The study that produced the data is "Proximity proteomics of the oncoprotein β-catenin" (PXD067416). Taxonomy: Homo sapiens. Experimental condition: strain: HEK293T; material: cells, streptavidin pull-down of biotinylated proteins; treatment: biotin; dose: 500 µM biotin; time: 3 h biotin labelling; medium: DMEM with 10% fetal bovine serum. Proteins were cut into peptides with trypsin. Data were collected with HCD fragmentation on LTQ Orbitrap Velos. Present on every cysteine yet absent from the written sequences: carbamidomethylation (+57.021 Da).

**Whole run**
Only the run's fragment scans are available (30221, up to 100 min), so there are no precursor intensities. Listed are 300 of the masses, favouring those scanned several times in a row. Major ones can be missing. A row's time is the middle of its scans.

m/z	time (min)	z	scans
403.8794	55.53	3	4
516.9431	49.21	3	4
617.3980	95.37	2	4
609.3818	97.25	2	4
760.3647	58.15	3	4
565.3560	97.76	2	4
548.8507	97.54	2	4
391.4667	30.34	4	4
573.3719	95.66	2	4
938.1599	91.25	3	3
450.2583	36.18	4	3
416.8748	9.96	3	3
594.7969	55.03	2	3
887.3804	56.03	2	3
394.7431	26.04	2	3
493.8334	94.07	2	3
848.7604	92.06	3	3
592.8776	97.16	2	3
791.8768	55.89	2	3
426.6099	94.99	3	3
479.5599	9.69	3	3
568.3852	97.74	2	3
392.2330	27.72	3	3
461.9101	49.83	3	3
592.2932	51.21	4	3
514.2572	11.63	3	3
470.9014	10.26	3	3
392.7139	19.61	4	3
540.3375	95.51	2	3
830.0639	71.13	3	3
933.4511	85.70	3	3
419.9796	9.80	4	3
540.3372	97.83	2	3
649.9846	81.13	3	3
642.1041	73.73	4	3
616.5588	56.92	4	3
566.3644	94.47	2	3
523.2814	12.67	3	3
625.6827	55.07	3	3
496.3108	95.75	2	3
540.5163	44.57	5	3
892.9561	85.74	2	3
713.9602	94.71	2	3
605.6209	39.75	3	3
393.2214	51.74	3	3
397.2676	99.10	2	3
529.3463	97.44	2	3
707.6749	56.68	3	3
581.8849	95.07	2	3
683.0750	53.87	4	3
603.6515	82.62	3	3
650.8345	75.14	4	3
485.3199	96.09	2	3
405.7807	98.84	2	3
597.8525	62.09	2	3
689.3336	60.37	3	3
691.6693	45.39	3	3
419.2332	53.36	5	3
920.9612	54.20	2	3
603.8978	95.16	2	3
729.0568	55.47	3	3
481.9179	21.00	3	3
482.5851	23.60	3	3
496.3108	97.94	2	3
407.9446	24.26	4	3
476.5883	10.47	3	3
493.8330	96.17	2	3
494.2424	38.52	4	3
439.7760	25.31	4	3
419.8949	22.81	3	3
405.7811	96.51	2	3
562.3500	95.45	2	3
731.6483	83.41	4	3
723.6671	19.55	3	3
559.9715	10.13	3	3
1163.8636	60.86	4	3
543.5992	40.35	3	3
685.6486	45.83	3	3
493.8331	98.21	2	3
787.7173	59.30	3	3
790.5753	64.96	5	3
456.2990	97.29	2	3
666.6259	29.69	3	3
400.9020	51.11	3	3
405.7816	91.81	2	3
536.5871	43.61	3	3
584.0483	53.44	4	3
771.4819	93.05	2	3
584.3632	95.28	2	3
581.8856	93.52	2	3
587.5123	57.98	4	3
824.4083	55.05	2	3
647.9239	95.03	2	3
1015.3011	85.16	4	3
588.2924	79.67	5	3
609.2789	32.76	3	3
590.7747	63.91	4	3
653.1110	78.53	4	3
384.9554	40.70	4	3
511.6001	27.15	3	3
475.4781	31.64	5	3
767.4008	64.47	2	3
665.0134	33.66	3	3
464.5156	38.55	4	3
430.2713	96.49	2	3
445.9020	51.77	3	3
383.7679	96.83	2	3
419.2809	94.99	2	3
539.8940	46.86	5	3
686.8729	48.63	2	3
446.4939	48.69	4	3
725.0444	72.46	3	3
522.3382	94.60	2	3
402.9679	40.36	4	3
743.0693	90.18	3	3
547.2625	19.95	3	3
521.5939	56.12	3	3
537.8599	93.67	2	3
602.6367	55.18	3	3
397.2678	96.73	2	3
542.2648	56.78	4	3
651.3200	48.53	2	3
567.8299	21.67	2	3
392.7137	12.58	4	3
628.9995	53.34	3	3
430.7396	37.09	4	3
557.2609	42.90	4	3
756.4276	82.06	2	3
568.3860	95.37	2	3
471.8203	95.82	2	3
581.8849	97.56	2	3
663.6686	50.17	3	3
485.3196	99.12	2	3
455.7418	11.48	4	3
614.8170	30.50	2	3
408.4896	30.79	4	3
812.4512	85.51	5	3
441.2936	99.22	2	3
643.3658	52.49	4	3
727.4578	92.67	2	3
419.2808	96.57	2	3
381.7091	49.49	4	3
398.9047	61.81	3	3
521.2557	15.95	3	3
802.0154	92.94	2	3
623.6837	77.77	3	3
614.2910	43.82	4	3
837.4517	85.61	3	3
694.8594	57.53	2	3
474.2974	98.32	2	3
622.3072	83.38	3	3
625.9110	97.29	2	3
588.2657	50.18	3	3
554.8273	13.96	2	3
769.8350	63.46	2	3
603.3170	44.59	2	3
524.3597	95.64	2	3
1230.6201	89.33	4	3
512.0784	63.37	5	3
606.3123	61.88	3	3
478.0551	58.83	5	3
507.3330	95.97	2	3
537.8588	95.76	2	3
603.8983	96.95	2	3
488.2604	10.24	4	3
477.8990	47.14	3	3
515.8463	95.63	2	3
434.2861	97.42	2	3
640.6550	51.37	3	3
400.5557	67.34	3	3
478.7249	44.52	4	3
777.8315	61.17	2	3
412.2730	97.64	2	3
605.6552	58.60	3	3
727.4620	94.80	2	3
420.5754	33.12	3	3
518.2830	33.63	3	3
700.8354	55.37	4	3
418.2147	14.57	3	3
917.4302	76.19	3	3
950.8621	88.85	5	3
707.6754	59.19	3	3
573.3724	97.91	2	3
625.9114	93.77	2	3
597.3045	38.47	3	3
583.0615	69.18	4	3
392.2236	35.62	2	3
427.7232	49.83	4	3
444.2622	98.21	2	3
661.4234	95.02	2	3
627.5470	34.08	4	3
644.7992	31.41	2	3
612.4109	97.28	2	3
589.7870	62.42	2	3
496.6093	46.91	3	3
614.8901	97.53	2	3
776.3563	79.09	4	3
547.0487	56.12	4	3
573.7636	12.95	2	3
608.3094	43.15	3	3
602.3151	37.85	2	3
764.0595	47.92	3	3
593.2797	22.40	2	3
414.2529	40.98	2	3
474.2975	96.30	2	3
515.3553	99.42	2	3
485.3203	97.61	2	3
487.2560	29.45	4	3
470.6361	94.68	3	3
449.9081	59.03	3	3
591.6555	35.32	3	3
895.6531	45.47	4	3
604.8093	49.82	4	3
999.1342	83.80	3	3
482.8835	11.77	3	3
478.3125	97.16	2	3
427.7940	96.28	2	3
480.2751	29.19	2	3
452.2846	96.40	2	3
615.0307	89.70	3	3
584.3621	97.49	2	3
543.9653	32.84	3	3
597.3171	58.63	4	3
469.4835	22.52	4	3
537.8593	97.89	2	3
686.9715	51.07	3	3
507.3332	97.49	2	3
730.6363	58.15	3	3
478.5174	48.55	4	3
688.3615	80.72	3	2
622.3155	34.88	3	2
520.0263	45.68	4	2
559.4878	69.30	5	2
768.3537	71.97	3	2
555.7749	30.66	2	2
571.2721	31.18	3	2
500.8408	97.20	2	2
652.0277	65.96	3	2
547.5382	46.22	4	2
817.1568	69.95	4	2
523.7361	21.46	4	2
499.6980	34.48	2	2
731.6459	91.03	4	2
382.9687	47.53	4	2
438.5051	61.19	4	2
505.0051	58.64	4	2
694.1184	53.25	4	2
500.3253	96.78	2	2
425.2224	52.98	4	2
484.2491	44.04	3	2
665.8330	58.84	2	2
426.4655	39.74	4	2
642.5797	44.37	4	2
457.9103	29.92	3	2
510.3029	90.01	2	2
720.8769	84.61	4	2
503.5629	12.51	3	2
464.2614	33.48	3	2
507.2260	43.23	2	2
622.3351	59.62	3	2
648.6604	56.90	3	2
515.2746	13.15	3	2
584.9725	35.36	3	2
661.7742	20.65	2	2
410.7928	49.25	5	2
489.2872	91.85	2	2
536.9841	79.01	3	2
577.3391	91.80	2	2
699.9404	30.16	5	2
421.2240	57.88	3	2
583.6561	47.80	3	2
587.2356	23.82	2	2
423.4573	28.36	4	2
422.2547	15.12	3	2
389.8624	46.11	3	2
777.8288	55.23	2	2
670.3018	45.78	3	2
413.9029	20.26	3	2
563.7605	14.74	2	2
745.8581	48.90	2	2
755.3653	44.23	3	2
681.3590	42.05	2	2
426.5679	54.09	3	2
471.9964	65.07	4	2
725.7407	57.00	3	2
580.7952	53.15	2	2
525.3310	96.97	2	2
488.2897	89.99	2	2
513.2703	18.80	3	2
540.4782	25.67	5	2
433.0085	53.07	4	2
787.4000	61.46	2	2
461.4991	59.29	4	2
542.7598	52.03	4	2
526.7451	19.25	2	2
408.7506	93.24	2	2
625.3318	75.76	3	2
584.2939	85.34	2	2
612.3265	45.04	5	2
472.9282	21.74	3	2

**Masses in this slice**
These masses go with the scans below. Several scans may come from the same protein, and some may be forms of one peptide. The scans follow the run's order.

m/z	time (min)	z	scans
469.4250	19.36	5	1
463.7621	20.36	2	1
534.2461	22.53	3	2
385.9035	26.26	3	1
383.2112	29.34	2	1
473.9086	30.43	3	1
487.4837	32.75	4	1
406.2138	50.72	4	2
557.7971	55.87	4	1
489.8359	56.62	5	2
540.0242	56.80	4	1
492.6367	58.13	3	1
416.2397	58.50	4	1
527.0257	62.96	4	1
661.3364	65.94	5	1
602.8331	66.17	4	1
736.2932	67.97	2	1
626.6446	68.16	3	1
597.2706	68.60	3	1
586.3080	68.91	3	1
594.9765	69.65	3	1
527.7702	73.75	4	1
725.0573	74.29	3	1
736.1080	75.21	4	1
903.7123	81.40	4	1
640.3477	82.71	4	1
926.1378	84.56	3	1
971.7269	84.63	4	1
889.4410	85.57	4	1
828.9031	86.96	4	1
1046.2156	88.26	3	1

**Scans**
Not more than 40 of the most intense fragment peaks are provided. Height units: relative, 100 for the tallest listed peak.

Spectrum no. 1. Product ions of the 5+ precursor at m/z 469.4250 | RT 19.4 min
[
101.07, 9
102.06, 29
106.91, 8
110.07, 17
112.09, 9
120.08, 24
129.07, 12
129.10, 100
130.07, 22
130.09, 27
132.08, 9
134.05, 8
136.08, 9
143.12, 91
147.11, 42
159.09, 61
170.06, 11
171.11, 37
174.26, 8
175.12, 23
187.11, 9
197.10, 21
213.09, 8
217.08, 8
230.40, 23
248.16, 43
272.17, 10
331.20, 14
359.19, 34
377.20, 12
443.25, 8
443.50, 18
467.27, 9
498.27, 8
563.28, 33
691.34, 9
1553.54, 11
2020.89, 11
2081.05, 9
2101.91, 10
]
Likeliest peptide: AVQNSSRHDGKEVDEGAWETK
ID confidence: fairly confident, 90%
Source protein: Protein LYRIC (MTDH, Q86UE4)
Fragment ions: 101.07 -> Q immonium, 102.06 -> E immonium, 110.07 -> H immonium, 112.09 -> R-NH3 immonium, 129.07 -> int. GA, 129.10 -> y1-H2O, 130.09 -> y1-NH3, 143.12 -> a2, 147.11 -> y1, 159.09 -> W immonium, 171.11 -> b2, 248.16 -> y2, 359.19 -> y3-H2O, 377.20 -> y3, 563.28 -> y4, 691.34 -> y6

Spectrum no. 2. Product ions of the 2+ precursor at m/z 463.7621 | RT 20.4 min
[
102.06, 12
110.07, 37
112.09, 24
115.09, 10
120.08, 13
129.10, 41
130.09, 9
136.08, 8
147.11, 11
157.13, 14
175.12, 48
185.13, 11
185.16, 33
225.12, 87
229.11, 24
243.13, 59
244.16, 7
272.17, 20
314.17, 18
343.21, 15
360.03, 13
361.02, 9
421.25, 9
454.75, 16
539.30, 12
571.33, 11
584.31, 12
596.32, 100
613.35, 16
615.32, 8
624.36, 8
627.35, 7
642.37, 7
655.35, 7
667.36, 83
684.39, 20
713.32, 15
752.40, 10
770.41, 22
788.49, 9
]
Likeliest peptide: [+42.0106]-SLAGGRAPR
ID confidence: confident, 99%
Source protein: Vacuolar protein sorting-associated protein 72 homolog (VPS72, Q15906)
Fragment ions: 102.06 -> a1, 112.09 -> R-NH3 immonium, 157.13 -> int. LA-CO, 175.12 -> y1, 185.13 -> int. LA, 225.12 -> b2-H2O, 243.13 -> b2, 272.17 -> y2, 314.17 -> b3, 343.21 -> y3, 454.75 -> parent-H2O++, 539.30 -> y5-NH3, 584.31 -> b6, 596.32 -> y6-NH3, 613.35 -> y6, 627.35 -> a7, 655.35 -> b7, 667.36 -> y7-NH3, 684.39 -> y7, 752.40 -> b8

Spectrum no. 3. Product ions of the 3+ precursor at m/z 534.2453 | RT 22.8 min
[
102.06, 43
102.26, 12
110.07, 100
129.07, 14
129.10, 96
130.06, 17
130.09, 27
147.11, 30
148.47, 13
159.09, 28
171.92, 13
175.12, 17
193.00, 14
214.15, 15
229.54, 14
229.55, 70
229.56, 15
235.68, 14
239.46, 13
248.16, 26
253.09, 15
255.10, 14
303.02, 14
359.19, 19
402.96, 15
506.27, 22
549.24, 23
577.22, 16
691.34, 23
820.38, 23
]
Relative to scan 1, this peptide measures about 742.37 Da lighter. Shared peaks include scan 1's y1, y2 and y6.
Likeliest peptide: HDGKEVDEGAWETK
ID confidence: fairly confident, 90%
Source protein: Protein LYRIC (MTDH, Q86UE4)
Fragment ions: 102.06 -> E immonium, 110.07 -> H immonium, 129.07 -> int. GA, 129.10 -> y1-H2O, 130.09 -> y1-NH3, 147.11 -> y1, 159.09 -> W immonium, 248.16 -> y2, 253.09 -> b2, 359.19 -> y3-H2O, 549.24 -> b5-H2O, 691.34 -> y6, 820.38 -> y7

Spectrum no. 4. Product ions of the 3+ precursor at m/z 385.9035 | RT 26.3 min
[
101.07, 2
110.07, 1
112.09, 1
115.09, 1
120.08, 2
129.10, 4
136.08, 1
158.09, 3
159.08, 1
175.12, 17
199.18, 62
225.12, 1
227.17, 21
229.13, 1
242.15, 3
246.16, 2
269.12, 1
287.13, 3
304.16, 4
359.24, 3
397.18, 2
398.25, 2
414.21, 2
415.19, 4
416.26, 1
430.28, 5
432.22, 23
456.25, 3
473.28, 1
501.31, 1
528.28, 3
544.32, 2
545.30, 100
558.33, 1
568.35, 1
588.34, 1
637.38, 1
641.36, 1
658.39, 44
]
Likeliest peptide: IRQLGSAALAR
ID confidence: fairly confident, 90%
Source protein: ADP-ribosylation factor GTPase-activating protein 2 (ARFGAP2, Q8N6H7)
Fragment ions: 101.07 -> Q immonium, 112.09 -> R-NH3 immonium, 158.09 -> y1-NH3, 175.12 -> y1, 229.13 -> y2-NH3, 246.16 -> y2, 359.24 -> y3, 398.25 -> b3, 430.28 -> y4, 501.31 -> y5, 568.35 -> b5, 588.34 -> y6, 637.38 -> b6-H2O

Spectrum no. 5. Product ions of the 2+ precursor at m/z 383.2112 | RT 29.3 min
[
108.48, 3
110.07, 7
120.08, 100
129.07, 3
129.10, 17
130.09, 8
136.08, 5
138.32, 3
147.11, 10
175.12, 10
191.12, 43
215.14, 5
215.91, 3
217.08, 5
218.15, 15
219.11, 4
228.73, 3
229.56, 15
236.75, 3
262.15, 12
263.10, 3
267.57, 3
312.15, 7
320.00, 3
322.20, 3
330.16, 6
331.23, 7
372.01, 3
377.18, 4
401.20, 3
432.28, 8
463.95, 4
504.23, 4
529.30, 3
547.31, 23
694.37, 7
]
Likeliest peptide: AFDTLAK
ID confidence: confident, 99%
Source protein: Nuclear receptor subfamily 2 group C member 1 (NR2C1, P13056) (or a close relative)
Fragment ions: 120.08 -> F immonium, 129.10 -> y1-H2O, 130.09 -> y1-NH3, 147.11 -> y1, 191.12 -> a2, 215.14 -> int. TL, 217.08 -> int. DT, 218.15 -> y2, 219.11 -> b2, 263.10 -> int. FD, 312.15 -> int. DTL-H2O, 330.16 -> int. DTL, 331.23 -> y3, 401.20 -> int. DTLA, 432.28 -> y4, 529.30 -> y5-H2O, 547.31 -> y5, 694.37 -> y6

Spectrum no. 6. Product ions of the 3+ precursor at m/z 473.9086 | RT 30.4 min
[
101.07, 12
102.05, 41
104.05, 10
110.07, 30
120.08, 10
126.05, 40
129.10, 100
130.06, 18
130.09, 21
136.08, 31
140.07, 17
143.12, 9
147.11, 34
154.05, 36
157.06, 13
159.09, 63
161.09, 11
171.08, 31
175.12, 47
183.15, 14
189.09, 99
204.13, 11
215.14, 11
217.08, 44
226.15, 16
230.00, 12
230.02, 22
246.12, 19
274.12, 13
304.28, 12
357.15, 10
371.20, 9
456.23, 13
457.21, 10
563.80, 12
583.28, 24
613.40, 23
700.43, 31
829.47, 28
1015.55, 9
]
Likeliest peptide: SETSWESPKQIK
ID confidence: confident, 99%
Source protein: Protein LYRIC (MTDH, Q86UE4)
Fragment ions: 101.07 -> Q immonium, 102.05 -> E immonium, 129.10 -> y1-H2O, 130.09 -> y1-NH3, 147.11 -> y1, 159.09 -> W immonium, 189.09 -> a2, 217.08 -> b2, 613.40 -> y5, 700.43 -> y6, 829.47 -> y7, 1015.55 -> y8

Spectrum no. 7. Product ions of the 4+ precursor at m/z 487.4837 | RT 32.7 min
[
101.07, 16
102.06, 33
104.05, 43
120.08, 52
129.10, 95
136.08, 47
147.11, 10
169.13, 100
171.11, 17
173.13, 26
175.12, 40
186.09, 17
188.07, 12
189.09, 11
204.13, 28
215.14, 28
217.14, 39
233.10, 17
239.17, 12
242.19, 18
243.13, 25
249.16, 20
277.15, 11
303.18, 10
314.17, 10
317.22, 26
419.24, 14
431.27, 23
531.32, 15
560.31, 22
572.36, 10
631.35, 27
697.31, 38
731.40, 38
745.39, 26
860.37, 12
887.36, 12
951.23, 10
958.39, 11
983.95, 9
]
Likeliest peptide: LMENGRWDEANAEKQR
ID confidence: fairly confident, 90%
Source protein: Oxysterol-binding protein 1 (OSBP, P22059)
Fragment ions: 101.07 -> Q immonium, 102.06 -> E immonium, 104.05 -> M immonium, 175.12 -> y1, 217.14 -> a2, 303.18 -> y2, 431.27 -> y3, 560.31 -> y4, 631.35 -> y5, 745.39 -> y6

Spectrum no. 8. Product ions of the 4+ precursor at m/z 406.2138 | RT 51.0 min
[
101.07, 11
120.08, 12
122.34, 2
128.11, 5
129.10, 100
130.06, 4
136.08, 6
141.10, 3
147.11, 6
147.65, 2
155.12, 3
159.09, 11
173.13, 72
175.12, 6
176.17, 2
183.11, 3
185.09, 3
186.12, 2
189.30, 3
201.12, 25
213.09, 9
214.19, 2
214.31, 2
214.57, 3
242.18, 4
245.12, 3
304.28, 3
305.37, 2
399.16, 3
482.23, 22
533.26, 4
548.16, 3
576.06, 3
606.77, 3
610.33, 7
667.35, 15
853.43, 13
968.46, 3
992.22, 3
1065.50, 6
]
Likeliest peptide: TVDLKPDWGKGYSR
ID confidence: confident, 99%
Source protein: Stress-induced-phosphoprotein 1 (STIP1, P31948)
Fragment ions: 136.08 -> Y immonium, 159.09 -> W immonium, 173.13 -> a2, 175.12 -> y1, 183.11 -> b2-H2O, 185.09 -> int. PD-CO, 186.12 -> int. GK, 201.12 -> b2, 213.09 -> int. PD, 214.19 -> int. LK-CO, 242.18 -> int. LK, 245.12 -> y2-NH3, 399.16 -> int. PDW, 482.23 -> y4, 533.26 -> y9++, 610.33 -> y5, 667.35 -> y6, 853.43 -> y7, 968.46 -> y8, 1065.50 -> y9

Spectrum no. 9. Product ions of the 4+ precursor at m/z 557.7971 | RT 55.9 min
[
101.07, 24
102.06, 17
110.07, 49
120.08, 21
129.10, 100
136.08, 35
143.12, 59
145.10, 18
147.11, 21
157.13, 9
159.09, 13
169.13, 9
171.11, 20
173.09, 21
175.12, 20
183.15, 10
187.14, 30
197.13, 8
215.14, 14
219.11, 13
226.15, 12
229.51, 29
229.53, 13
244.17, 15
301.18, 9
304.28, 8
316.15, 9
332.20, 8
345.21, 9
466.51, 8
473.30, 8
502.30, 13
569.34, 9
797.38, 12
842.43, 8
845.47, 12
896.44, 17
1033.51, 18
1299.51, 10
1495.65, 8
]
Likeliest peptide: RLELGESGHQYLSDGLKTPK
ID confidence: fairly confident, 90%
Source protein: Transcription factor E2F3 (E2F3, O00716)
Fragment ions: 101.07 -> Q immonium, 102.06 -> E immonium, 110.07 -> H immonium, 129.10 -> y1-H2O, 136.08 -> Y immonium, 147.11 -> y1, 215.14 -> y6+++, 226.15 -> y2-H2O, 244.17 -> y2, 316.15 -> int. LSD, 345.21 -> y3, 473.30 -> y4, 569.34 -> b5, 842.43 -> b8, 845.47 -> y8

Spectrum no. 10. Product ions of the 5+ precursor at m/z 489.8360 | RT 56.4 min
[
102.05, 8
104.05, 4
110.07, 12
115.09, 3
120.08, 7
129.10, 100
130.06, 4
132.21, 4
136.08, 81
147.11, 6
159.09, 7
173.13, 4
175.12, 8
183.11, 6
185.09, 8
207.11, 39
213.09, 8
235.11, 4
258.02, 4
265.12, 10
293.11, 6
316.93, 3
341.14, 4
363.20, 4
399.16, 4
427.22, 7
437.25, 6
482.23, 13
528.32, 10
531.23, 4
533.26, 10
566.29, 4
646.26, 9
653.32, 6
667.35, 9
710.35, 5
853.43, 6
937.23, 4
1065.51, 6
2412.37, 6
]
Against scan 8, the neutral mass is about 823.32 Da heavier. Shared peaks include that scan's y1, y4, y6, y7, y9 and y9++.
Likeliest peptide: AYEDGCKTVDLKPDWGKGYSR
ID confidence: fairly confident, 90%
Source protein: Stress-induced-phosphoprotein 1 (STIP1, P31948)
Fragment ions: 102.05 -> E immonium, 136.08 -> Y immonium, 159.09 -> W immonium, 175.12 -> y1, 185.09 -> int. PD-CO, 207.11 -> a2, 213.09 -> int. PD, 235.11 -> b2, 265.12 -> int. YE-CO, 293.11 -> int. YE, 399.16 -> int. PDW, 427.22 -> y7++, 482.23 -> y4, 533.26 -> y9++, 667.35 -> y6, 853.43 -> y7, 1065.51 -> y9

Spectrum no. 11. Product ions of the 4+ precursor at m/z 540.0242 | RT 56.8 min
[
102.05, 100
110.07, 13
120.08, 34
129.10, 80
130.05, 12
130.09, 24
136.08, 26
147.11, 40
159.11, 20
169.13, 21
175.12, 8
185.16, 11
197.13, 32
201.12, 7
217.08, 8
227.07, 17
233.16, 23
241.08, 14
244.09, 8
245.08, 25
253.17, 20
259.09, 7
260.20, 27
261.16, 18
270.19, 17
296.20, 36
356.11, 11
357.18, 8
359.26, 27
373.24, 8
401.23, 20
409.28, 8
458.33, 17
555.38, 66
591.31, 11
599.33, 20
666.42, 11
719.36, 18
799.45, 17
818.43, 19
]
Likeliest peptide: IRMPTKEDEEEDEPVVIK
ID confidence: confident, 99%
Source protein: Targeting protein for Xklp2 (TPX2, Q9ULW0)
Fragment ions: 102.05 -> E immonium, 129.10 -> y1-H2O, 130.09 -> y1-NH3, 147.11 -> y1, 253.17 -> b2-NH3, 260.20 -> y2, 270.19 -> b2, 296.20 -> int. PVV, 359.26 -> y3, 373.24 -> a3, 401.23 -> b3, 409.28 -> int. PVVI, 458.33 -> y4, 555.38 -> y5, 599.33 -> b5, 666.42 -> y6-H2O, 799.45 -> y7

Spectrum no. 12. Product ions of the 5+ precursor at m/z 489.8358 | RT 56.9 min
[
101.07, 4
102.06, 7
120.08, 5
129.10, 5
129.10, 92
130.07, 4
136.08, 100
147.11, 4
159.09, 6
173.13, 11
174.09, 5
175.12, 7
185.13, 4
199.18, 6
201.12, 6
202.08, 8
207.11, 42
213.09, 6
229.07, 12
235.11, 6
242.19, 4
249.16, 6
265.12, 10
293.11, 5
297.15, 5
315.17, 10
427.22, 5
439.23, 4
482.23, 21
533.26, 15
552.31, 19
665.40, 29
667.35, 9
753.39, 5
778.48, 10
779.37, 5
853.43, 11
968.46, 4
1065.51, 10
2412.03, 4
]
Same precursor as scan 10. Shared peaks include scan 10's b2, y1, y4, y6, y7, y7++, y9 and y9++.
Likeliest peptide: AYEDGCKTVDLKPDWGKGYSR
ID confidence: fairly confident, 90%
Source protein: Stress-induced-phosphoprotein 1 (STIP1, P31948)
Fragment ions: 102.06 -> E immonium, 136.08 -> Y immonium, 159.09 -> W immonium, 173.13 -> int. TV-CO, 175.12 -> y1, 201.12 -> int. TV, 207.11 -> a2, 213.09 -> int. PD, 235.11 -> b2, 242.19 -> int. LK, 265.12 -> int. YE-CO, 293.11 -> int. YE, 297.15 -> y5-NH3++, 427.22 -> y7++, 482.23 -> y4, 533.26 -> y9++, 667.35 -> y6, 853.43 -> y7, 968.46 -> y8, 1065.51 -> y9

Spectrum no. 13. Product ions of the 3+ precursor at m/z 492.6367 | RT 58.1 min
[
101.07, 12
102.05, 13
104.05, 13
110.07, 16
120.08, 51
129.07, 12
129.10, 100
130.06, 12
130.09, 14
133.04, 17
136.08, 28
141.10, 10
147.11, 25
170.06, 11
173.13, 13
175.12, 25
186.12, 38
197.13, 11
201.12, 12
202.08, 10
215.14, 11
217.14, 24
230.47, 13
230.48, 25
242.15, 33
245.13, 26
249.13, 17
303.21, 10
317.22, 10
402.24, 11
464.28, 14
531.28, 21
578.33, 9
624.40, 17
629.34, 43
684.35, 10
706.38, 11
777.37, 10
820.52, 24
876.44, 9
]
Likeliest peptide: not identified

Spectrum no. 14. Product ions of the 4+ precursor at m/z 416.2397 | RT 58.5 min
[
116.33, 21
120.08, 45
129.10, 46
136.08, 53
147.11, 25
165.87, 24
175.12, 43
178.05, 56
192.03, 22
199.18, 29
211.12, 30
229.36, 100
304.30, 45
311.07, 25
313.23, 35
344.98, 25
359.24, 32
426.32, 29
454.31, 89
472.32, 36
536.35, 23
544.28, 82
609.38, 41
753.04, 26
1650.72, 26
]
Likeliest peptide: ARLLVGNDDVHIIAR
ID confidence: fairly confident, 90%
Source protein: E3 ubiquitin-protein ligase HUWE1 (HUWE1, Q7Z6Z7)
Fragment ions: 175.12 -> y1, 211.12 -> b2-NH3, 313.23 -> a3, 359.24 -> y3, 426.32 -> a4, 454.31 -> b4, 472.32 -> y4, 536.35 -> b5-NH3, 609.38 -> y5

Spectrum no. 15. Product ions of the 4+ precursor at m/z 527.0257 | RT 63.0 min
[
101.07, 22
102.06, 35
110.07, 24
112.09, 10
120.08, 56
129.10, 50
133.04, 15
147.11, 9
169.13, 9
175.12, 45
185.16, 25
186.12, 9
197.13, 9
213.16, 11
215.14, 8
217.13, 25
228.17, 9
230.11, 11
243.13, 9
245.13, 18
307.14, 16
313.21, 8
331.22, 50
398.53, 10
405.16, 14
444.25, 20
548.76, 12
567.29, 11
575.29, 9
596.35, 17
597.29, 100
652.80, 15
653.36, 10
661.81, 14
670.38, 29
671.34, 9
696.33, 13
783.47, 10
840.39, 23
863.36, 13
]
Likeliest peptide: VKNVTQIEPFCLETDRR
ID confidence: fairly confident, 90%
Source protein: Targeting protein for Xklp2 (TPX2, Q9ULW0)
Fragment ions: 101.07 -> Q immonium, 102.06 -> E immonium, 112.09 -> R-NH3 immonium, 120.08 -> F immonium, 133.04 -> C(cam) immonium, 175.12 -> y1, 215.14 -> int. IE-CO, 217.13 -> int. PF-CO, 228.17 -> b2, 230.11 -> int. TQ, 243.13 -> int. IE, 245.13 -> int. PF, 313.21 -> y2-H2O, 331.22 -> y2, 398.53 -> y9+++, 405.16 -> int. PFC, 548.76 -> y8++, 597.29 -> y9++, 652.80 -> y10-H2O++, 653.36 -> b6-NH3, 661.81 -> y10++, 670.38 -> b6, 783.47 -> b7

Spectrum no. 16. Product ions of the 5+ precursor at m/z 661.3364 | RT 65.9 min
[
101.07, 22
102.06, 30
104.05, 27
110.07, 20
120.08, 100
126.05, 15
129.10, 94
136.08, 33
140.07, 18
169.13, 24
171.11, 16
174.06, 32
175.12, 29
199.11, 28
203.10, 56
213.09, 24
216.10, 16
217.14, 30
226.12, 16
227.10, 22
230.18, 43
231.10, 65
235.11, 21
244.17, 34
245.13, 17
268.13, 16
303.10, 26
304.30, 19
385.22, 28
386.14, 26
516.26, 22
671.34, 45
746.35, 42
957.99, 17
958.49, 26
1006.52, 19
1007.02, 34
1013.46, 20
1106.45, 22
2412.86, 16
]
Likeliest peptide: TEMKQGAPTSFLPPEASQLKPDRQQFQSR
ID confidence: tentative, 60%
Source protein: Heterogeneous nuclear ribonucleoprotein U-like protein 1 (HNRNPUL1, Q9BUJ2), if the peptide is right
Fragment ions: 101.07 -> Q immonium, 102.06 -> E immonium, 104.05 -> M immonium, 120.08 -> F immonium, 175.12 -> y1, 203.10 -> a2, 213.09 -> b2-H2O, 226.12 -> int. GAP, 231.10 -> b2, 385.22 -> int. KQGA, 671.34 -> y17+++, 746.35 -> b7, 957.99 -> y16++, 958.49 -> y16++ isotope, 1006.52 -> y17++, 1007.02 -> y17++ isotope, 1013.46 -> b10-H2O

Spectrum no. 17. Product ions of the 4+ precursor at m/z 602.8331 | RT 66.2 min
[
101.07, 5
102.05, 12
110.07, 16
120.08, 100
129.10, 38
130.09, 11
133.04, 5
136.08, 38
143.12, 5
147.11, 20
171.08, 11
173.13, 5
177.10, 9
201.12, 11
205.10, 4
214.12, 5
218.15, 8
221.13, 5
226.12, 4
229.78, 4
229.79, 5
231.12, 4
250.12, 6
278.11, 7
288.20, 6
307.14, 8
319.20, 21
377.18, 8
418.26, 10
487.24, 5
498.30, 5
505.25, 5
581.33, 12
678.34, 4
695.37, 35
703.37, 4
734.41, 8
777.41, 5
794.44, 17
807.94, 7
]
Likeliest peptide: LIRDKVAGHSLGYGFVNYVTAK
ID confidence: fairly confident, 90%
Source protein: ELAV-like protein 1 (ELAVL1, Q15717)
Fragment ions: 110.07 -> H immonium, 120.08 -> F immonium, 129.10 -> y1-H2O, 130.09 -> y1-NH3, 136.08 -> Y immonium, 147.11 -> y1, 177.10 -> int. GF-CO, 201.12 -> y2-NH3, 205.10 -> int. GF, 214.12 -> int. VN, 218.15 -> y2, 250.12 -> int. NY-CO, 278.11 -> int. NY, 319.20 -> y3, 377.18 -> int. VNY, 418.26 -> y4, 498.30 -> b4, 581.33 -> y5, 678.34 -> y6-NH3, 695.37 -> y6, 734.41 -> b14++, 777.41 -> y7-NH3, 794.44 -> y7, 807.94 -> b15++

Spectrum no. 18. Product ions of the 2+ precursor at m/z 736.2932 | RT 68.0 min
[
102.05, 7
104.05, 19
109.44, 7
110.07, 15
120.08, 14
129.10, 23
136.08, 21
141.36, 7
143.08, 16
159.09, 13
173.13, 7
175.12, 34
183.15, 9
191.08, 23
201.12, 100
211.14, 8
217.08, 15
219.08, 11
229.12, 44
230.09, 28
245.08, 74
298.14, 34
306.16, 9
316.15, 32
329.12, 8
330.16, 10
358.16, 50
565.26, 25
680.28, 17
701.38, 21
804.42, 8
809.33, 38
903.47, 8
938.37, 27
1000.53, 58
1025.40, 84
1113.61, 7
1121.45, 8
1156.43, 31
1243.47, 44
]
Likeliest peptide: DLSMSEEDQMMR
ID confidence: confident, 99%
Source protein: E3 ubiquitin-protein ligase HUWE1 (HUWE1, Q7Z6Z7)
Fragment ions: 102.05 -> E immonium, 104.05 -> M immonium, 175.12 -> y1, 191.08 -> int. SM-CO, 201.12 -> a2, 217.08 -> int. SE, 219.08 -> int. SM, 229.12 -> b2, 298.14 -> b3-H2O, 306.16 -> y2, 316.15 -> b3, 565.26 -> y4, 680.28 -> y5, 809.33 -> y6, 938.37 -> y7, 1025.40 -> y8, 1156.43 -> y9, 1243.47 -> y10
Likely co-fragmented peptide: DEILPTTPISEQK (2+), giving 245.08 -> b2, 358.16 -> b3, 701.38 -> y6, 903.47 -> y8, 1000.53 -> y9, 1113.61 -> y10

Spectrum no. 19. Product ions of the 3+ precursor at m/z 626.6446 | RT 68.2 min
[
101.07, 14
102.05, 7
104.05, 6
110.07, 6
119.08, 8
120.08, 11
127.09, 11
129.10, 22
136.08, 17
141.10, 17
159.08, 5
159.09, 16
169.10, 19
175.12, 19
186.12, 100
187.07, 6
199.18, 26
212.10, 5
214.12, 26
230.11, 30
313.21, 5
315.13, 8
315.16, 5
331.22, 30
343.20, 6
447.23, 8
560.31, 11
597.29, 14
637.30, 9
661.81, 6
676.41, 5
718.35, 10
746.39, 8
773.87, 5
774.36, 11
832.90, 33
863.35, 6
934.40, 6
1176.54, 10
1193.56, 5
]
Compared with scan 15, the neutral mass is about 227.16 Da lighter. Shared peaks include that scan's y1, y2, y9++ and y10++.
Likeliest peptide: NVTQIEPFCLETDRR
ID confidence: confident, 99%
Source protein: Targeting protein for Xklp2 (TPX2, Q9ULW0)
Fragment ions: 101.07 -> Q immonium, 102.05 -> E immonium, 120.08 -> F immonium, 175.12 -> y1, 186.12 -> a2, 212.10 -> int. TQ-H2O, 214.12 -> b2, 230.11 -> int. TQ, 313.21 -> y2-H2O, 315.16 -> b3, 331.22 -> y2, 343.20 -> int. TQI, 597.29 -> y9++, 661.81 -> y10++, 718.35 -> y11++, 773.87 -> y12-NH3++, 832.90 -> y13++, 1176.54 -> y9-NH3, 1193.56 -> y9

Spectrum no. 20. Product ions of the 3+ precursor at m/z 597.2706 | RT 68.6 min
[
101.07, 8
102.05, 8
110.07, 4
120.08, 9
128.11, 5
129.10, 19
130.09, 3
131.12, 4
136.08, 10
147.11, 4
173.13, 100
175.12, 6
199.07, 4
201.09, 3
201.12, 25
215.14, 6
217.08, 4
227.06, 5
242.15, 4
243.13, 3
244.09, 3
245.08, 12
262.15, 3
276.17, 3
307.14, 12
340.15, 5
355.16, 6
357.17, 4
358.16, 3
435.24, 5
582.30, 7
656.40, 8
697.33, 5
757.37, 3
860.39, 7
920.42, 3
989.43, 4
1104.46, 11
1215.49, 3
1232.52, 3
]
Likeliest peptide: SLEDLQDEYDFKCK
ID confidence: confident, 99%
Source protein: Signal transducer and activator of transcription 1-alpha/beta (STAT1, P42224)
Fragment ions: 101.07 -> Q immonium, 102.05 -> E immonium, 120.08 -> F immonium, 129.10 -> y1-H2O, 130.09 -> y1-NH3, 136.08 -> Y immonium, 147.11 -> y1, 173.13 -> a2, 201.12 -> b2, 215.14 -> int. LE-CO, 217.08 -> int. ED-CO, 227.06 -> int. ED-H2O, 242.15 -> int. LQ, 243.13 -> int. LE, 244.09 -> int. QD, 245.08 -> int. ED, 276.17 -> int. FK, 307.14 -> y2, 340.15 -> int. LED-H2O, 357.17 -> int. DLQ, 358.16 -> int. LED, 435.24 -> y3, 582.30 -> y4, 697.33 -> y5, 860.39 -> y6, 989.43 -> y7, 1104.46 -> y8, 1215.49 -> y9-NH3, 1232.52 -> y9

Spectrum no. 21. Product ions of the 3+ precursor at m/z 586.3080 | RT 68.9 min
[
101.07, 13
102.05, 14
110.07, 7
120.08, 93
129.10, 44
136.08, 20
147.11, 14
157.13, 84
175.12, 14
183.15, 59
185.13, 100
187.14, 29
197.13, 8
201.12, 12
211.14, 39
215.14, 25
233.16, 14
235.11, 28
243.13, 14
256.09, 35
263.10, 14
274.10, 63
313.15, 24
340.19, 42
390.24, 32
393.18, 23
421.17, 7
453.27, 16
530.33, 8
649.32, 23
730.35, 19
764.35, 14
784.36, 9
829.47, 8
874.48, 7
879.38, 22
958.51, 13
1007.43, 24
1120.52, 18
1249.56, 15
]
Likeliest peptide: ALLPLELQDDGSDSRK
ID confidence: confident, 99%
Source protein: Vacuolar protein sorting-associated protein 72 homolog (VPS72, Q15906)
Fragment ions: 101.07 -> Q immonium, 102.05 -> E immonium, 129.10 -> y1-H2O, 147.11 -> y1, 157.13 -> a2, 185.13 -> b2, 340.19 -> int. PLE, 390.24 -> y3, 453.27 -> int. LPLE, 649.32 -> y6, 730.35 -> y13++, 764.35 -> y7, 879.38 -> y8, 1007.43 -> y9, 1120.52 -> y10, 1249.56 -> y11

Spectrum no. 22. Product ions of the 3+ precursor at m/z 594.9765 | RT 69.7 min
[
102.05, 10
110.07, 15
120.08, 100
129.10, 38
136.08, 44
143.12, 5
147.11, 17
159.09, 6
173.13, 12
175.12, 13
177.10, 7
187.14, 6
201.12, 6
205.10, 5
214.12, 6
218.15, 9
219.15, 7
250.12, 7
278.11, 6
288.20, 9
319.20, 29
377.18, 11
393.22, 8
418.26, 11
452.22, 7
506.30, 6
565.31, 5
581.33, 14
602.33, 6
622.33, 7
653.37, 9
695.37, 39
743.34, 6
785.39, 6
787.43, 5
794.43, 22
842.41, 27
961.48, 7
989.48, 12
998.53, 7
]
Compared with scan 17, the neutral mass is about 625.40 Da lighter. Shared peaks include that scan's y1, y2, y3, y4, y5, y6 and y7.
Likeliest peptide: VAGHSLGYGFVNYVTAK
ID confidence: confident, 99%
Source protein: ELAV-like protein 1 (ELAVL1, Q15717)
Fragment ions: 110.07 -> H immonium, 120.08 -> F immonium, 129.10 -> y1-H2O, 136.08 -> Y immonium, 143.12 -> a2, 147.11 -> y1, 177.10 -> int. GF-CO, 201.12 -> y2-NH3, 205.10 -> int. GF, 214.12 -> int. VN, 218.15 -> y2, 250.12 -> int. NY-CO, 278.11 -> int. NY, 319.20 -> y3, 377.18 -> int. VNY, 418.26 -> y4, 452.22 -> b5, 565.31 -> b6, 581.33 -> y5, 622.33 -> b7, 695.37 -> y6, 785.39 -> b8, 794.43 -> y7, 842.41 -> b9, 961.48 -> a10, 989.48 -> b10, 998.53 -> y9

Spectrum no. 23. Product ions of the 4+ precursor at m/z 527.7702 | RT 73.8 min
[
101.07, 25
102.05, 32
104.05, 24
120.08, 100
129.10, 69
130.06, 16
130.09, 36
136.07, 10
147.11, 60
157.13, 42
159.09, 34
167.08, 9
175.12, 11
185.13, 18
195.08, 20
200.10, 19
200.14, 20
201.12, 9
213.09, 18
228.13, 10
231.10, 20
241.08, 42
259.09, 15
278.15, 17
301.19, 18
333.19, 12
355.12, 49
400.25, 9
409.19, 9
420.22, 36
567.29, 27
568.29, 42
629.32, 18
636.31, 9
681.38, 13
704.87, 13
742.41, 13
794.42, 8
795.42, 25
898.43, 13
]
Likeliest peptide: LAQEEESEAKRLAIMMMK
ID confidence: fairly confident, 90%
Source protein: Pescadillo homolog (PES1, O00541)
Fragment ions: 101.07 -> Q immonium, 102.05 -> E immonium, 104.05 -> M immonium, 129.10 -> y1-H2O, 130.09 -> y1-NH3, 147.11 -> y1, 157.13 -> a2, 185.13 -> b2, 278.15 -> y2, 409.19 -> y3, 567.29 -> b15+++, 636.31 -> b11++, 704.87 -> y12++, 898.43 -> y15++

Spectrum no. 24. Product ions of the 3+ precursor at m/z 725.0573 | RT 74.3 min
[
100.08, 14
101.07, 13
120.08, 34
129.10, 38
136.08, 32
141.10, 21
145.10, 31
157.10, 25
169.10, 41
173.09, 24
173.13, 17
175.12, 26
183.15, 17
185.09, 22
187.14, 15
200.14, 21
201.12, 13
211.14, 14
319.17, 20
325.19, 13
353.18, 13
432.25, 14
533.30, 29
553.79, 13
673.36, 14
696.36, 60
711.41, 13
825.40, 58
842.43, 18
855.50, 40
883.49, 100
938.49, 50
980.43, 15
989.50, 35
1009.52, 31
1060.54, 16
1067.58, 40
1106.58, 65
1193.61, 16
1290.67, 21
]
Likeliest peptide: ATSSGRLPLPSPALEYTLGSR
ID confidence: confident, 99%
Source protein: Interferon regulatory factor 2-binding protein 1 (IRF2BP1, Q8IU81)
Fragment ions: 136.08 -> Y immonium, 141.10 -> int. PA-CO, 145.10 -> a2, 157.10 -> int. PS-CO, 169.10 -> int. PA, 173.09 -> b2, 175.12 -> y1, 183.15 -> int. LP-CO, 185.09 -> int. PS, 211.14 -> int. LP, 319.17 -> y3, 353.18 -> int. PSPA, 432.25 -> y4, 533.30 -> y5, 553.79 -> y10++, 673.36 -> b7, 696.36 -> y6, 825.40 -> y7, 855.50 -> a9, 883.49 -> b9, 938.49 -> y8, 1009.52 -> y9, 1067.58 -> b11, 1106.58 -> y10, 1193.61 -> y11, 1290.67 -> y12

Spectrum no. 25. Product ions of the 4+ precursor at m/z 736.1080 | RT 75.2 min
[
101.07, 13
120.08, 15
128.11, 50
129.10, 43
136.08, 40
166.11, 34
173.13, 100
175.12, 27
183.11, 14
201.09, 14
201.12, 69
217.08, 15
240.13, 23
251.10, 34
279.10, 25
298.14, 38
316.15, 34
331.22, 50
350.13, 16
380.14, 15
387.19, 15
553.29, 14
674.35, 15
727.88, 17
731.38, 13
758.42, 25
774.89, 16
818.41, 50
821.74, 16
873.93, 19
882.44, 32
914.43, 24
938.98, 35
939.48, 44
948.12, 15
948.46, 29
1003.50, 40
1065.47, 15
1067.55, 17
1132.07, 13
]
Likeliest peptide: VTDYAEEKEIQSSNLETAMSVIGDRR
ID confidence: confident, 99%
Source protein: Huntingtin-interacting protein K (HYPK, Q9NX55)
Fragment ions: 101.07 -> Q immonium, 136.08 -> Y immonium, 166.11 -> y2++, 173.13 -> a2, 175.12 -> y1, 183.11 -> b2-H2O, 201.09 -> int. AE, 201.12 -> b2, 217.08 -> int. TD, 251.10 -> int. DY-CO, 279.10 -> int. DY, 298.14 -> b3-H2O, 316.15 -> b3, 331.22 -> y2, 350.13 -> int. DYA, 380.14 -> int. TDY, 387.19 -> int. EEK, 553.29 -> y10++, 674.35 -> y12++, 731.38 -> y13++, 774.89 -> y14++, 818.41 -> y15++, 821.74 -> y22+++, 873.93 -> y16-NH3++, 882.44 -> y16++, 914.43 -> y24+++, 938.98 -> y17++, 939.48 -> y17++ isotope, 948.12 -> y25+++, 948.46 -> y25+++ isotope, 1003.50 -> y18++, 1065.47 -> b9, 1067.55 -> y19++, 1132.07 -> y20++

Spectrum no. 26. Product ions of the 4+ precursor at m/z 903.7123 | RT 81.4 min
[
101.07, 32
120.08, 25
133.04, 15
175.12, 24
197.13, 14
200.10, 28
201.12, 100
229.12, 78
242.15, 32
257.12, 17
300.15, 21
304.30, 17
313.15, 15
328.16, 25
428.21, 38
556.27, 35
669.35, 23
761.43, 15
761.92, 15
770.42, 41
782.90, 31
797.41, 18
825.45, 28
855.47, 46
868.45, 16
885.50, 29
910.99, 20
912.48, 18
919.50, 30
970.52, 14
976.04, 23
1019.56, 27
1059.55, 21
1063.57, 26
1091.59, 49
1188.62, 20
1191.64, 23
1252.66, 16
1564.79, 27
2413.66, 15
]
Likeliest peptide: DIAQQLQATCTSLGSSIQGLPTNVKDQVQQARR
ID confidence: fairly confident, 90%
Source protein: Perilipin-3 (PLIN3, O60664)
Fragment ions: 101.07 -> Q immonium, 133.04 -> C(cam) immonium, 175.12 -> y1, 200.10 -> int. AQ, 201.12 -> a2, 229.12 -> b2, 242.15 -> int. QL, 257.12 -> int. QQ, 300.15 -> b3, 313.15 -> int. PTN, 328.16 -> int. AQQ, 428.21 -> b4, 556.27 -> b5, 669.35 -> b6, 770.42 -> y13++, 797.41 -> b7, 855.47 -> y15++, 868.45 -> b8, 885.50 -> y7, 910.99 -> y16-NH3++, 919.50 -> y16++, 976.04 -> y17++, 1019.56 -> y18++, 1091.59 -> y20++, 1191.64 -> y22++

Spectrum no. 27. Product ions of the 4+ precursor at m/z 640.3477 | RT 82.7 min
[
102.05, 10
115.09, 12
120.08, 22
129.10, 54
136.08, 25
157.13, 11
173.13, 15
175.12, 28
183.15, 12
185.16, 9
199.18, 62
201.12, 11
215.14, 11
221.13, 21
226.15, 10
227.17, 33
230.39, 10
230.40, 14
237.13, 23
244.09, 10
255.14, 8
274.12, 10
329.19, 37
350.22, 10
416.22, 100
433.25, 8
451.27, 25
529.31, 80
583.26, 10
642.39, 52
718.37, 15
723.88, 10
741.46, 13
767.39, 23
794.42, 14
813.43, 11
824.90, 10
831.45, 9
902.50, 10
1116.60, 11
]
Likeliest peptide: ILTFDQLALDSPKGCGTVLLSGPR
ID confidence: fairly confident, 90%
Source protein: Large ribosomal subunit protein eL18 (RPL18, Q07020)
Fragment ions: 120.08 -> F immonium, 173.13 -> int. TV-CO, 175.12 -> y1, 199.18 -> a2, 201.12 -> int. TV, 215.14 -> int. LT, 226.15 -> int. PK, 227.17 -> b2, 244.09 -> int. DQ, 255.14 -> y2-NH3, 329.19 -> y3, 416.22 -> y4, 529.31 -> y5, 642.39 -> y6, 718.37 -> b6, 741.46 -> y7, 831.45 -> b7, 902.50 -> b8

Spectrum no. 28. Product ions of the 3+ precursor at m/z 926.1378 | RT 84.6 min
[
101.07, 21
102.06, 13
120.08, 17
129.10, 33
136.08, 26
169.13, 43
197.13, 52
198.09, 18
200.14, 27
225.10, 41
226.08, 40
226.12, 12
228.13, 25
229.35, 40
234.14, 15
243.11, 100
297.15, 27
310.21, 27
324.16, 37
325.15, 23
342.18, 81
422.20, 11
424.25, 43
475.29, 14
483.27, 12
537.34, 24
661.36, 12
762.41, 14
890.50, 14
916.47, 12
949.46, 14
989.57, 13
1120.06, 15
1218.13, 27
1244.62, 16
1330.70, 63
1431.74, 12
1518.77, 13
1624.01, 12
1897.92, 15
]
Likeliest peptide: QNVPVIN[+0.9840]ITYDSTPEDVKTWLQSK
ID confidence: fairly confident, 85%
Runners-up: QNVPVINITYDSTPEDVKTWLQSK isolated at M+1 (doubtful, 5%)
The extra dalton could be deamidation or an isotope peak.
Source protein: Epidermal growth factor receptor kinase substrate 8 (EPS8, Q12929)
Fragment ions, assuming the first: 101.07 -> a1, 102.06 -> E immonium, 129.10 -> y1-H2O, 136.08 -> Y immonium, 169.13 -> int. VP-CO, 197.13 -> int. VP, 225.10 -> b2-H2O, 226.08 -> b2-NH3, 234.14 -> y2, 243.11 -> b2, 310.21 -> int. PVI, 324.16 -> b3-H2O, 325.15 -> b3-NH3, 342.18 -> b3, 422.20 -> b4-NH3, 475.29 -> y4, 661.36 -> y5, 762.41 -> y6, 890.50 -> y7, 949.46 -> y16++, 989.57 -> y8, 1120.06 -> y19++, 1218.13 -> y21++, 1330.70 -> y11, 1431.74 -> y12, 1518.77 -> y13, 1897.92 -> y16

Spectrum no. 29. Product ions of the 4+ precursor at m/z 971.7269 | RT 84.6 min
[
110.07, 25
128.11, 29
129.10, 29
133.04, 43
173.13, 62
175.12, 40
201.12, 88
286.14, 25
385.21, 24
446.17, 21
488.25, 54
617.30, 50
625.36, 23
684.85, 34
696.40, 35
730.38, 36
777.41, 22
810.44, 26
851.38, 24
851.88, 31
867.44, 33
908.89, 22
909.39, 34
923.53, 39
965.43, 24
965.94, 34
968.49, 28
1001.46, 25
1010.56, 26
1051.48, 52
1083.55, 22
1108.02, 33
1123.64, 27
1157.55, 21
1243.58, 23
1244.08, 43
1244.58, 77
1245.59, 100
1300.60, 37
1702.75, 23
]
Likeliest peptide: VTPGSKAALANLCIGDVITAIDGENTSNMTHLEAQNR isolated at M+2
ID confidence: fairly confident, 90%
Source protein: PDZ and LIM domain protein 1 (PDLIM1, O00151)
Fragment ions: 110.07 -> H immonium, 133.04 -> C(cam) immonium, 173.13 -> a2, 175.12 -> y1, 201.12 -> b2, 286.14 -> int. IGD, 385.21 -> int. IGDV, 446.17 -> int. CIGD, 488.25 -> y4, 617.30 -> y5, 730.38 -> y6, 851.38 -> y15++, 851.88 -> y15++ isotope, 867.44 -> y7, 908.89 -> y16++, 909.39 -> y16++ isotope, 965.43 -> y17++, 965.94 -> y17++ isotope, 968.49 -> y8, 1010.56 -> b11, 1051.48 -> y19++, 1108.02 -> y20++, 1123.64 -> b12, 1157.55 -> y21++, 1243.58 -> y23++, 1244.08 -> y23++ isotope, 1244.58 -> y23++ 2nd isotope, 1300.60 -> y11

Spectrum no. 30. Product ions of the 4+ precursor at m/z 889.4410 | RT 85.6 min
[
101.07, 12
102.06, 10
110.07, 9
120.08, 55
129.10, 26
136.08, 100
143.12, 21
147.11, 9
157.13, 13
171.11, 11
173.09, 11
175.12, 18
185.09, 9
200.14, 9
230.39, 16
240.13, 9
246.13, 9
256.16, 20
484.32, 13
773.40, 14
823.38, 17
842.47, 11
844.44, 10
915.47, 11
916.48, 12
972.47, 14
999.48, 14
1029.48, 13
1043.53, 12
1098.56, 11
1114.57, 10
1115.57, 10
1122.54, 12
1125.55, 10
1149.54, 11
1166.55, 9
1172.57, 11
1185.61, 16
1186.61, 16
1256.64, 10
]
Likeliest peptide: AALANLCIGDVITAIDGENTSNMTHLEAQN[+0.9840]RIK
ID confidence: doubtful, 15%
Runners-up: AALANLCIGDVITAIDGENTSN[+0.9840]MTHLEAQNRIK (doubtful, 15%); AALANLCIGDVITAIDGEN[+0.9840]TSNMTHLEAQNRIK (doubtful, 15%); AALANLCIGDVITAIDGENTSNMTHLEAQNRIK isolated at M+1 (doubtful, 10%)
The extra dalton could be deamidation or an isotope peak.
Source protein: PDZ and LIM domain protein 1 (PDLIM1, O00151), if the peptide is right
Fragment ions, assuming the first: 101.07 -> Q immonium, 102.06 -> E immonium, 110.07 -> H immonium, 129.10 -> y1-H2O, 147.11 -> y1, 200.14 -> y3-NH3++, 256.16 -> b3, 972.47 -> y17++, 999.48 -> b10, 1098.56 -> b11, 1172.57 -> y21++

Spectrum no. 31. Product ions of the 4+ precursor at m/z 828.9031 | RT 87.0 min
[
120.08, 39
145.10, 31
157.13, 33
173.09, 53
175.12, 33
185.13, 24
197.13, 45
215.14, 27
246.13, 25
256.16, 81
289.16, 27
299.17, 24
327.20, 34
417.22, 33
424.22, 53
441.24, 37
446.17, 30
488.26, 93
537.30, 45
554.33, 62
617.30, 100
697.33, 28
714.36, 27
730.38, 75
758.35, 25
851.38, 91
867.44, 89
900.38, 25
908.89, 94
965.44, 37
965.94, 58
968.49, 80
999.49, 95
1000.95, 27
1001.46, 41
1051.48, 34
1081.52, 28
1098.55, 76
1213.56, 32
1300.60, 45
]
Likeliest peptide: AALANLCIGDVITAIDGENTSNMTHLEAQNR
ID confidence: confident, 99%
Source protein: PDZ and LIM domain protein 1 (PDLIM1, O00151)
Fragment ions: 145.10 -> int. TA-CO, 157.13 -> int. AL-CO, 173.09 -> int. TA, 175.12 -> y1, 185.13 -> int. AL, 197.13 -> int. IT-H2O, 215.14 -> int. IT, 256.16 -> b3, 289.16 -> y2, 299.17 -> int. LAN, 327.20 -> b4, 417.22 -> y3, 424.22 -> b5-NH3, 441.24 -> b5, 446.17 -> int. CIGD, 488.26 -> y4, 537.30 -> b6-NH3, 554.33 -> b6, 617.30 -> y5, 697.33 -> b7-NH3, 714.36 -> b7, 730.38 -> y6, 758.35 -> y13++, 851.38 -> y15++, 867.44 -> y7, 900.38 -> y16-NH3++, 908.89 -> y16++, 965.44 -> y17++, 965.94 -> y17++ isotope, 968.49 -> y8, 999.49 -> b10, 1000.95 -> y18++, 1001.46 -> y18++ isotope, 1051.48 -> y19++, 1081.52 -> b11-NH3, 1098.55 -> b11, 1213.56 -> y10, 1300.60 -> y11

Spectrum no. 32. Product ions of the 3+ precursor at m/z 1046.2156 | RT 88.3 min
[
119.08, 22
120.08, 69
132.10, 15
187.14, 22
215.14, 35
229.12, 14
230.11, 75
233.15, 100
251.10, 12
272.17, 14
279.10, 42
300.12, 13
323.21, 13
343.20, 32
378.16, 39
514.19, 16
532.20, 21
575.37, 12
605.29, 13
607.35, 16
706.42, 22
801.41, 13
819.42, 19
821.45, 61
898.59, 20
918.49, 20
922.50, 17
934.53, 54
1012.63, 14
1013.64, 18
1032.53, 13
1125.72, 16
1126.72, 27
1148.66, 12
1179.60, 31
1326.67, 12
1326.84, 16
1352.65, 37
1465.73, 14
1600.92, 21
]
Likeliest peptide: TQLFDTLVNFFPDSMTPPKGNLVDLITL
ID confidence: fairly confident, 90%
Source protein: Muskelin (MKLN1, Q9UL63)
Fragment ions: 120.08 -> F immonium, 132.10 -> y1, 215.14 -> y2-H2O, 229.12 -> int. DL, 230.11 -> b2, 233.15 -> y2, 300.12 -> int. PDS, 323.21 -> int. PPK, 343.20 -> b3, 532.20 -> int. PDSMT, 605.29 -> b5, 607.35 -> int. PPKGNL, 801.41 -> b7-H2O, 819.42 -> b7, 918.49 -> b8, 1032.53 -> b9, 1179.60 -> b10, 1326.67 -> b11

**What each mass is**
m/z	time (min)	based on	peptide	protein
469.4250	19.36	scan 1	AVQNSSRHDGKEVDEGAWETK	MTDH
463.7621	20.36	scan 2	[+42.0106]-SLAGGRAPR	VPS72
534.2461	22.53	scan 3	HDGKEVDEGAWETK	MTDH
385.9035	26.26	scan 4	IRQLGSAALAR	ARFGAP2
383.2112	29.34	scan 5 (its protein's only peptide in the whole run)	AFDTLAK	NR2C1 (or a close relative) (rests on one peptide)
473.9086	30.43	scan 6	SETSWESPKQIK	MTDH
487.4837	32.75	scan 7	LMENGRWDEANAEKQR	OSBP
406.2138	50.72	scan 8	TVDLKPDWGKGYSR	STIP1
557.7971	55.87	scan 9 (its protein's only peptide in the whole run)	RLELGESGHQYLSDGLKTPK	E2F3 (rests on one peptide)
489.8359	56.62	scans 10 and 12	AYEDGCKTVDLKPDWGKGYSR	STIP1
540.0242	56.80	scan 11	IRMPTKEDEEEDEPVVIK	TPX2
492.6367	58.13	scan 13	no label	-
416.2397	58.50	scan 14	ARLLVGNDDVHIIAR	HUWE1
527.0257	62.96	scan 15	VKNVTQIEPFCLETDRR	TPX2
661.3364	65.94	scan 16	TEMKQGAPTSFLPPEASQLKPDRQQFQSR (uncertain)	HNRNPUL1, if the peptide is right
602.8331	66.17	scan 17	LIRDKVAGHSLGYGFVNYVTAK	ELAVL1
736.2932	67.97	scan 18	DLSMSEEDQMMR	HUWE1
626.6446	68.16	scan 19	NVTQIEPFCLETDRR	TPX2
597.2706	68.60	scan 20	SLEDLQDEYDFKCK	STAT1
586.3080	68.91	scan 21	ALLPLELQDDGSDSRK	VPS72
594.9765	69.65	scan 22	VAGHSLGYGFVNYVTAK	ELAVL1
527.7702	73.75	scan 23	LAQEEESEAKRLAIMMMK	PES1
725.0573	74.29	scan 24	ATSSGRLPLPSPALEYTLGSR	IRF2BP1
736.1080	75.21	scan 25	VTDYAEEKEIQSSNLETAMSVIGDRR	HYPK
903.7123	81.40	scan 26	DIAQQLQATCTSLGSSIQGLPTNVKDQVQQARR	PLIN3
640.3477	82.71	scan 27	ILTFDQLALDSPKGCGTVLLSGPR	RPL18
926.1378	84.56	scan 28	QNVPVIN[+0.9840]ITYDSTPEDVKTWLQSK	EPS8
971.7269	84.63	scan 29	VTPGSKAALANLCIGDVITAIDGENTSNMTHLEAQNR isolated at M+2	PDLIM1
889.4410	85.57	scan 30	AALANLCIGDVITAIDGENTSNMTHLEAQN[+0.9840]RIK (only a guess)	PDLIM1, if the peptide is right
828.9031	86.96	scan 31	AALANLCIGDVITAIDGENTSNMTHLEAQNR	PDLIM1
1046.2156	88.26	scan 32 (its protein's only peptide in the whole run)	TQLFDTLVNFFPDSMTPPKGNLVDLITL	MKLN1 (rests on one peptide)

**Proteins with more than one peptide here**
- Scans 1, 3 and 6: 3 peptides of Protein LYRIC (MTDH, Q86UE4). These scans cover residues 175-195 and 562-573 of its 582 residues.
- Scans 2 and 21: 2 peptides of Vacuolar protein sorting-associated protein 72 homolog (VPS72, Q15906). These scans cover residues 2-10 and 116-131 of its 364 residues.
- Scans 8, 10 and 12: 2 peptides of Stress-induced-phosphoprotein 1 (STIP1, P31948). These scans cover residues 57-77 of its 543 residues.
- Scans 11, 15 and 19: 3 peptides of Targeting protein for Xklp2 (TPX2, Q9ULW0). These scans cover residues 495-512 and 584-600 of its 747 residues.
- Scans 14 and 18: 2 peptides of E3 ubiquitin-protein ligase HUWE1 (HUWE1, Q7Z6Z7). These scans cover residues 1366-1377 and 2604-2618 of its 4374 residues.
- Scans 17 and 22: 2 peptides of ELAV-like protein 1 (ELAVL1, Q15717). These scans cover residues 51-72 of its 326 residues.
- Scans 29 and 31: 2 peptides of PDZ and LIM domain protein 1 (PDLIM1, O00151). These scans cover residues 33-69 of its 329 residues. Scan 30 may belong here too.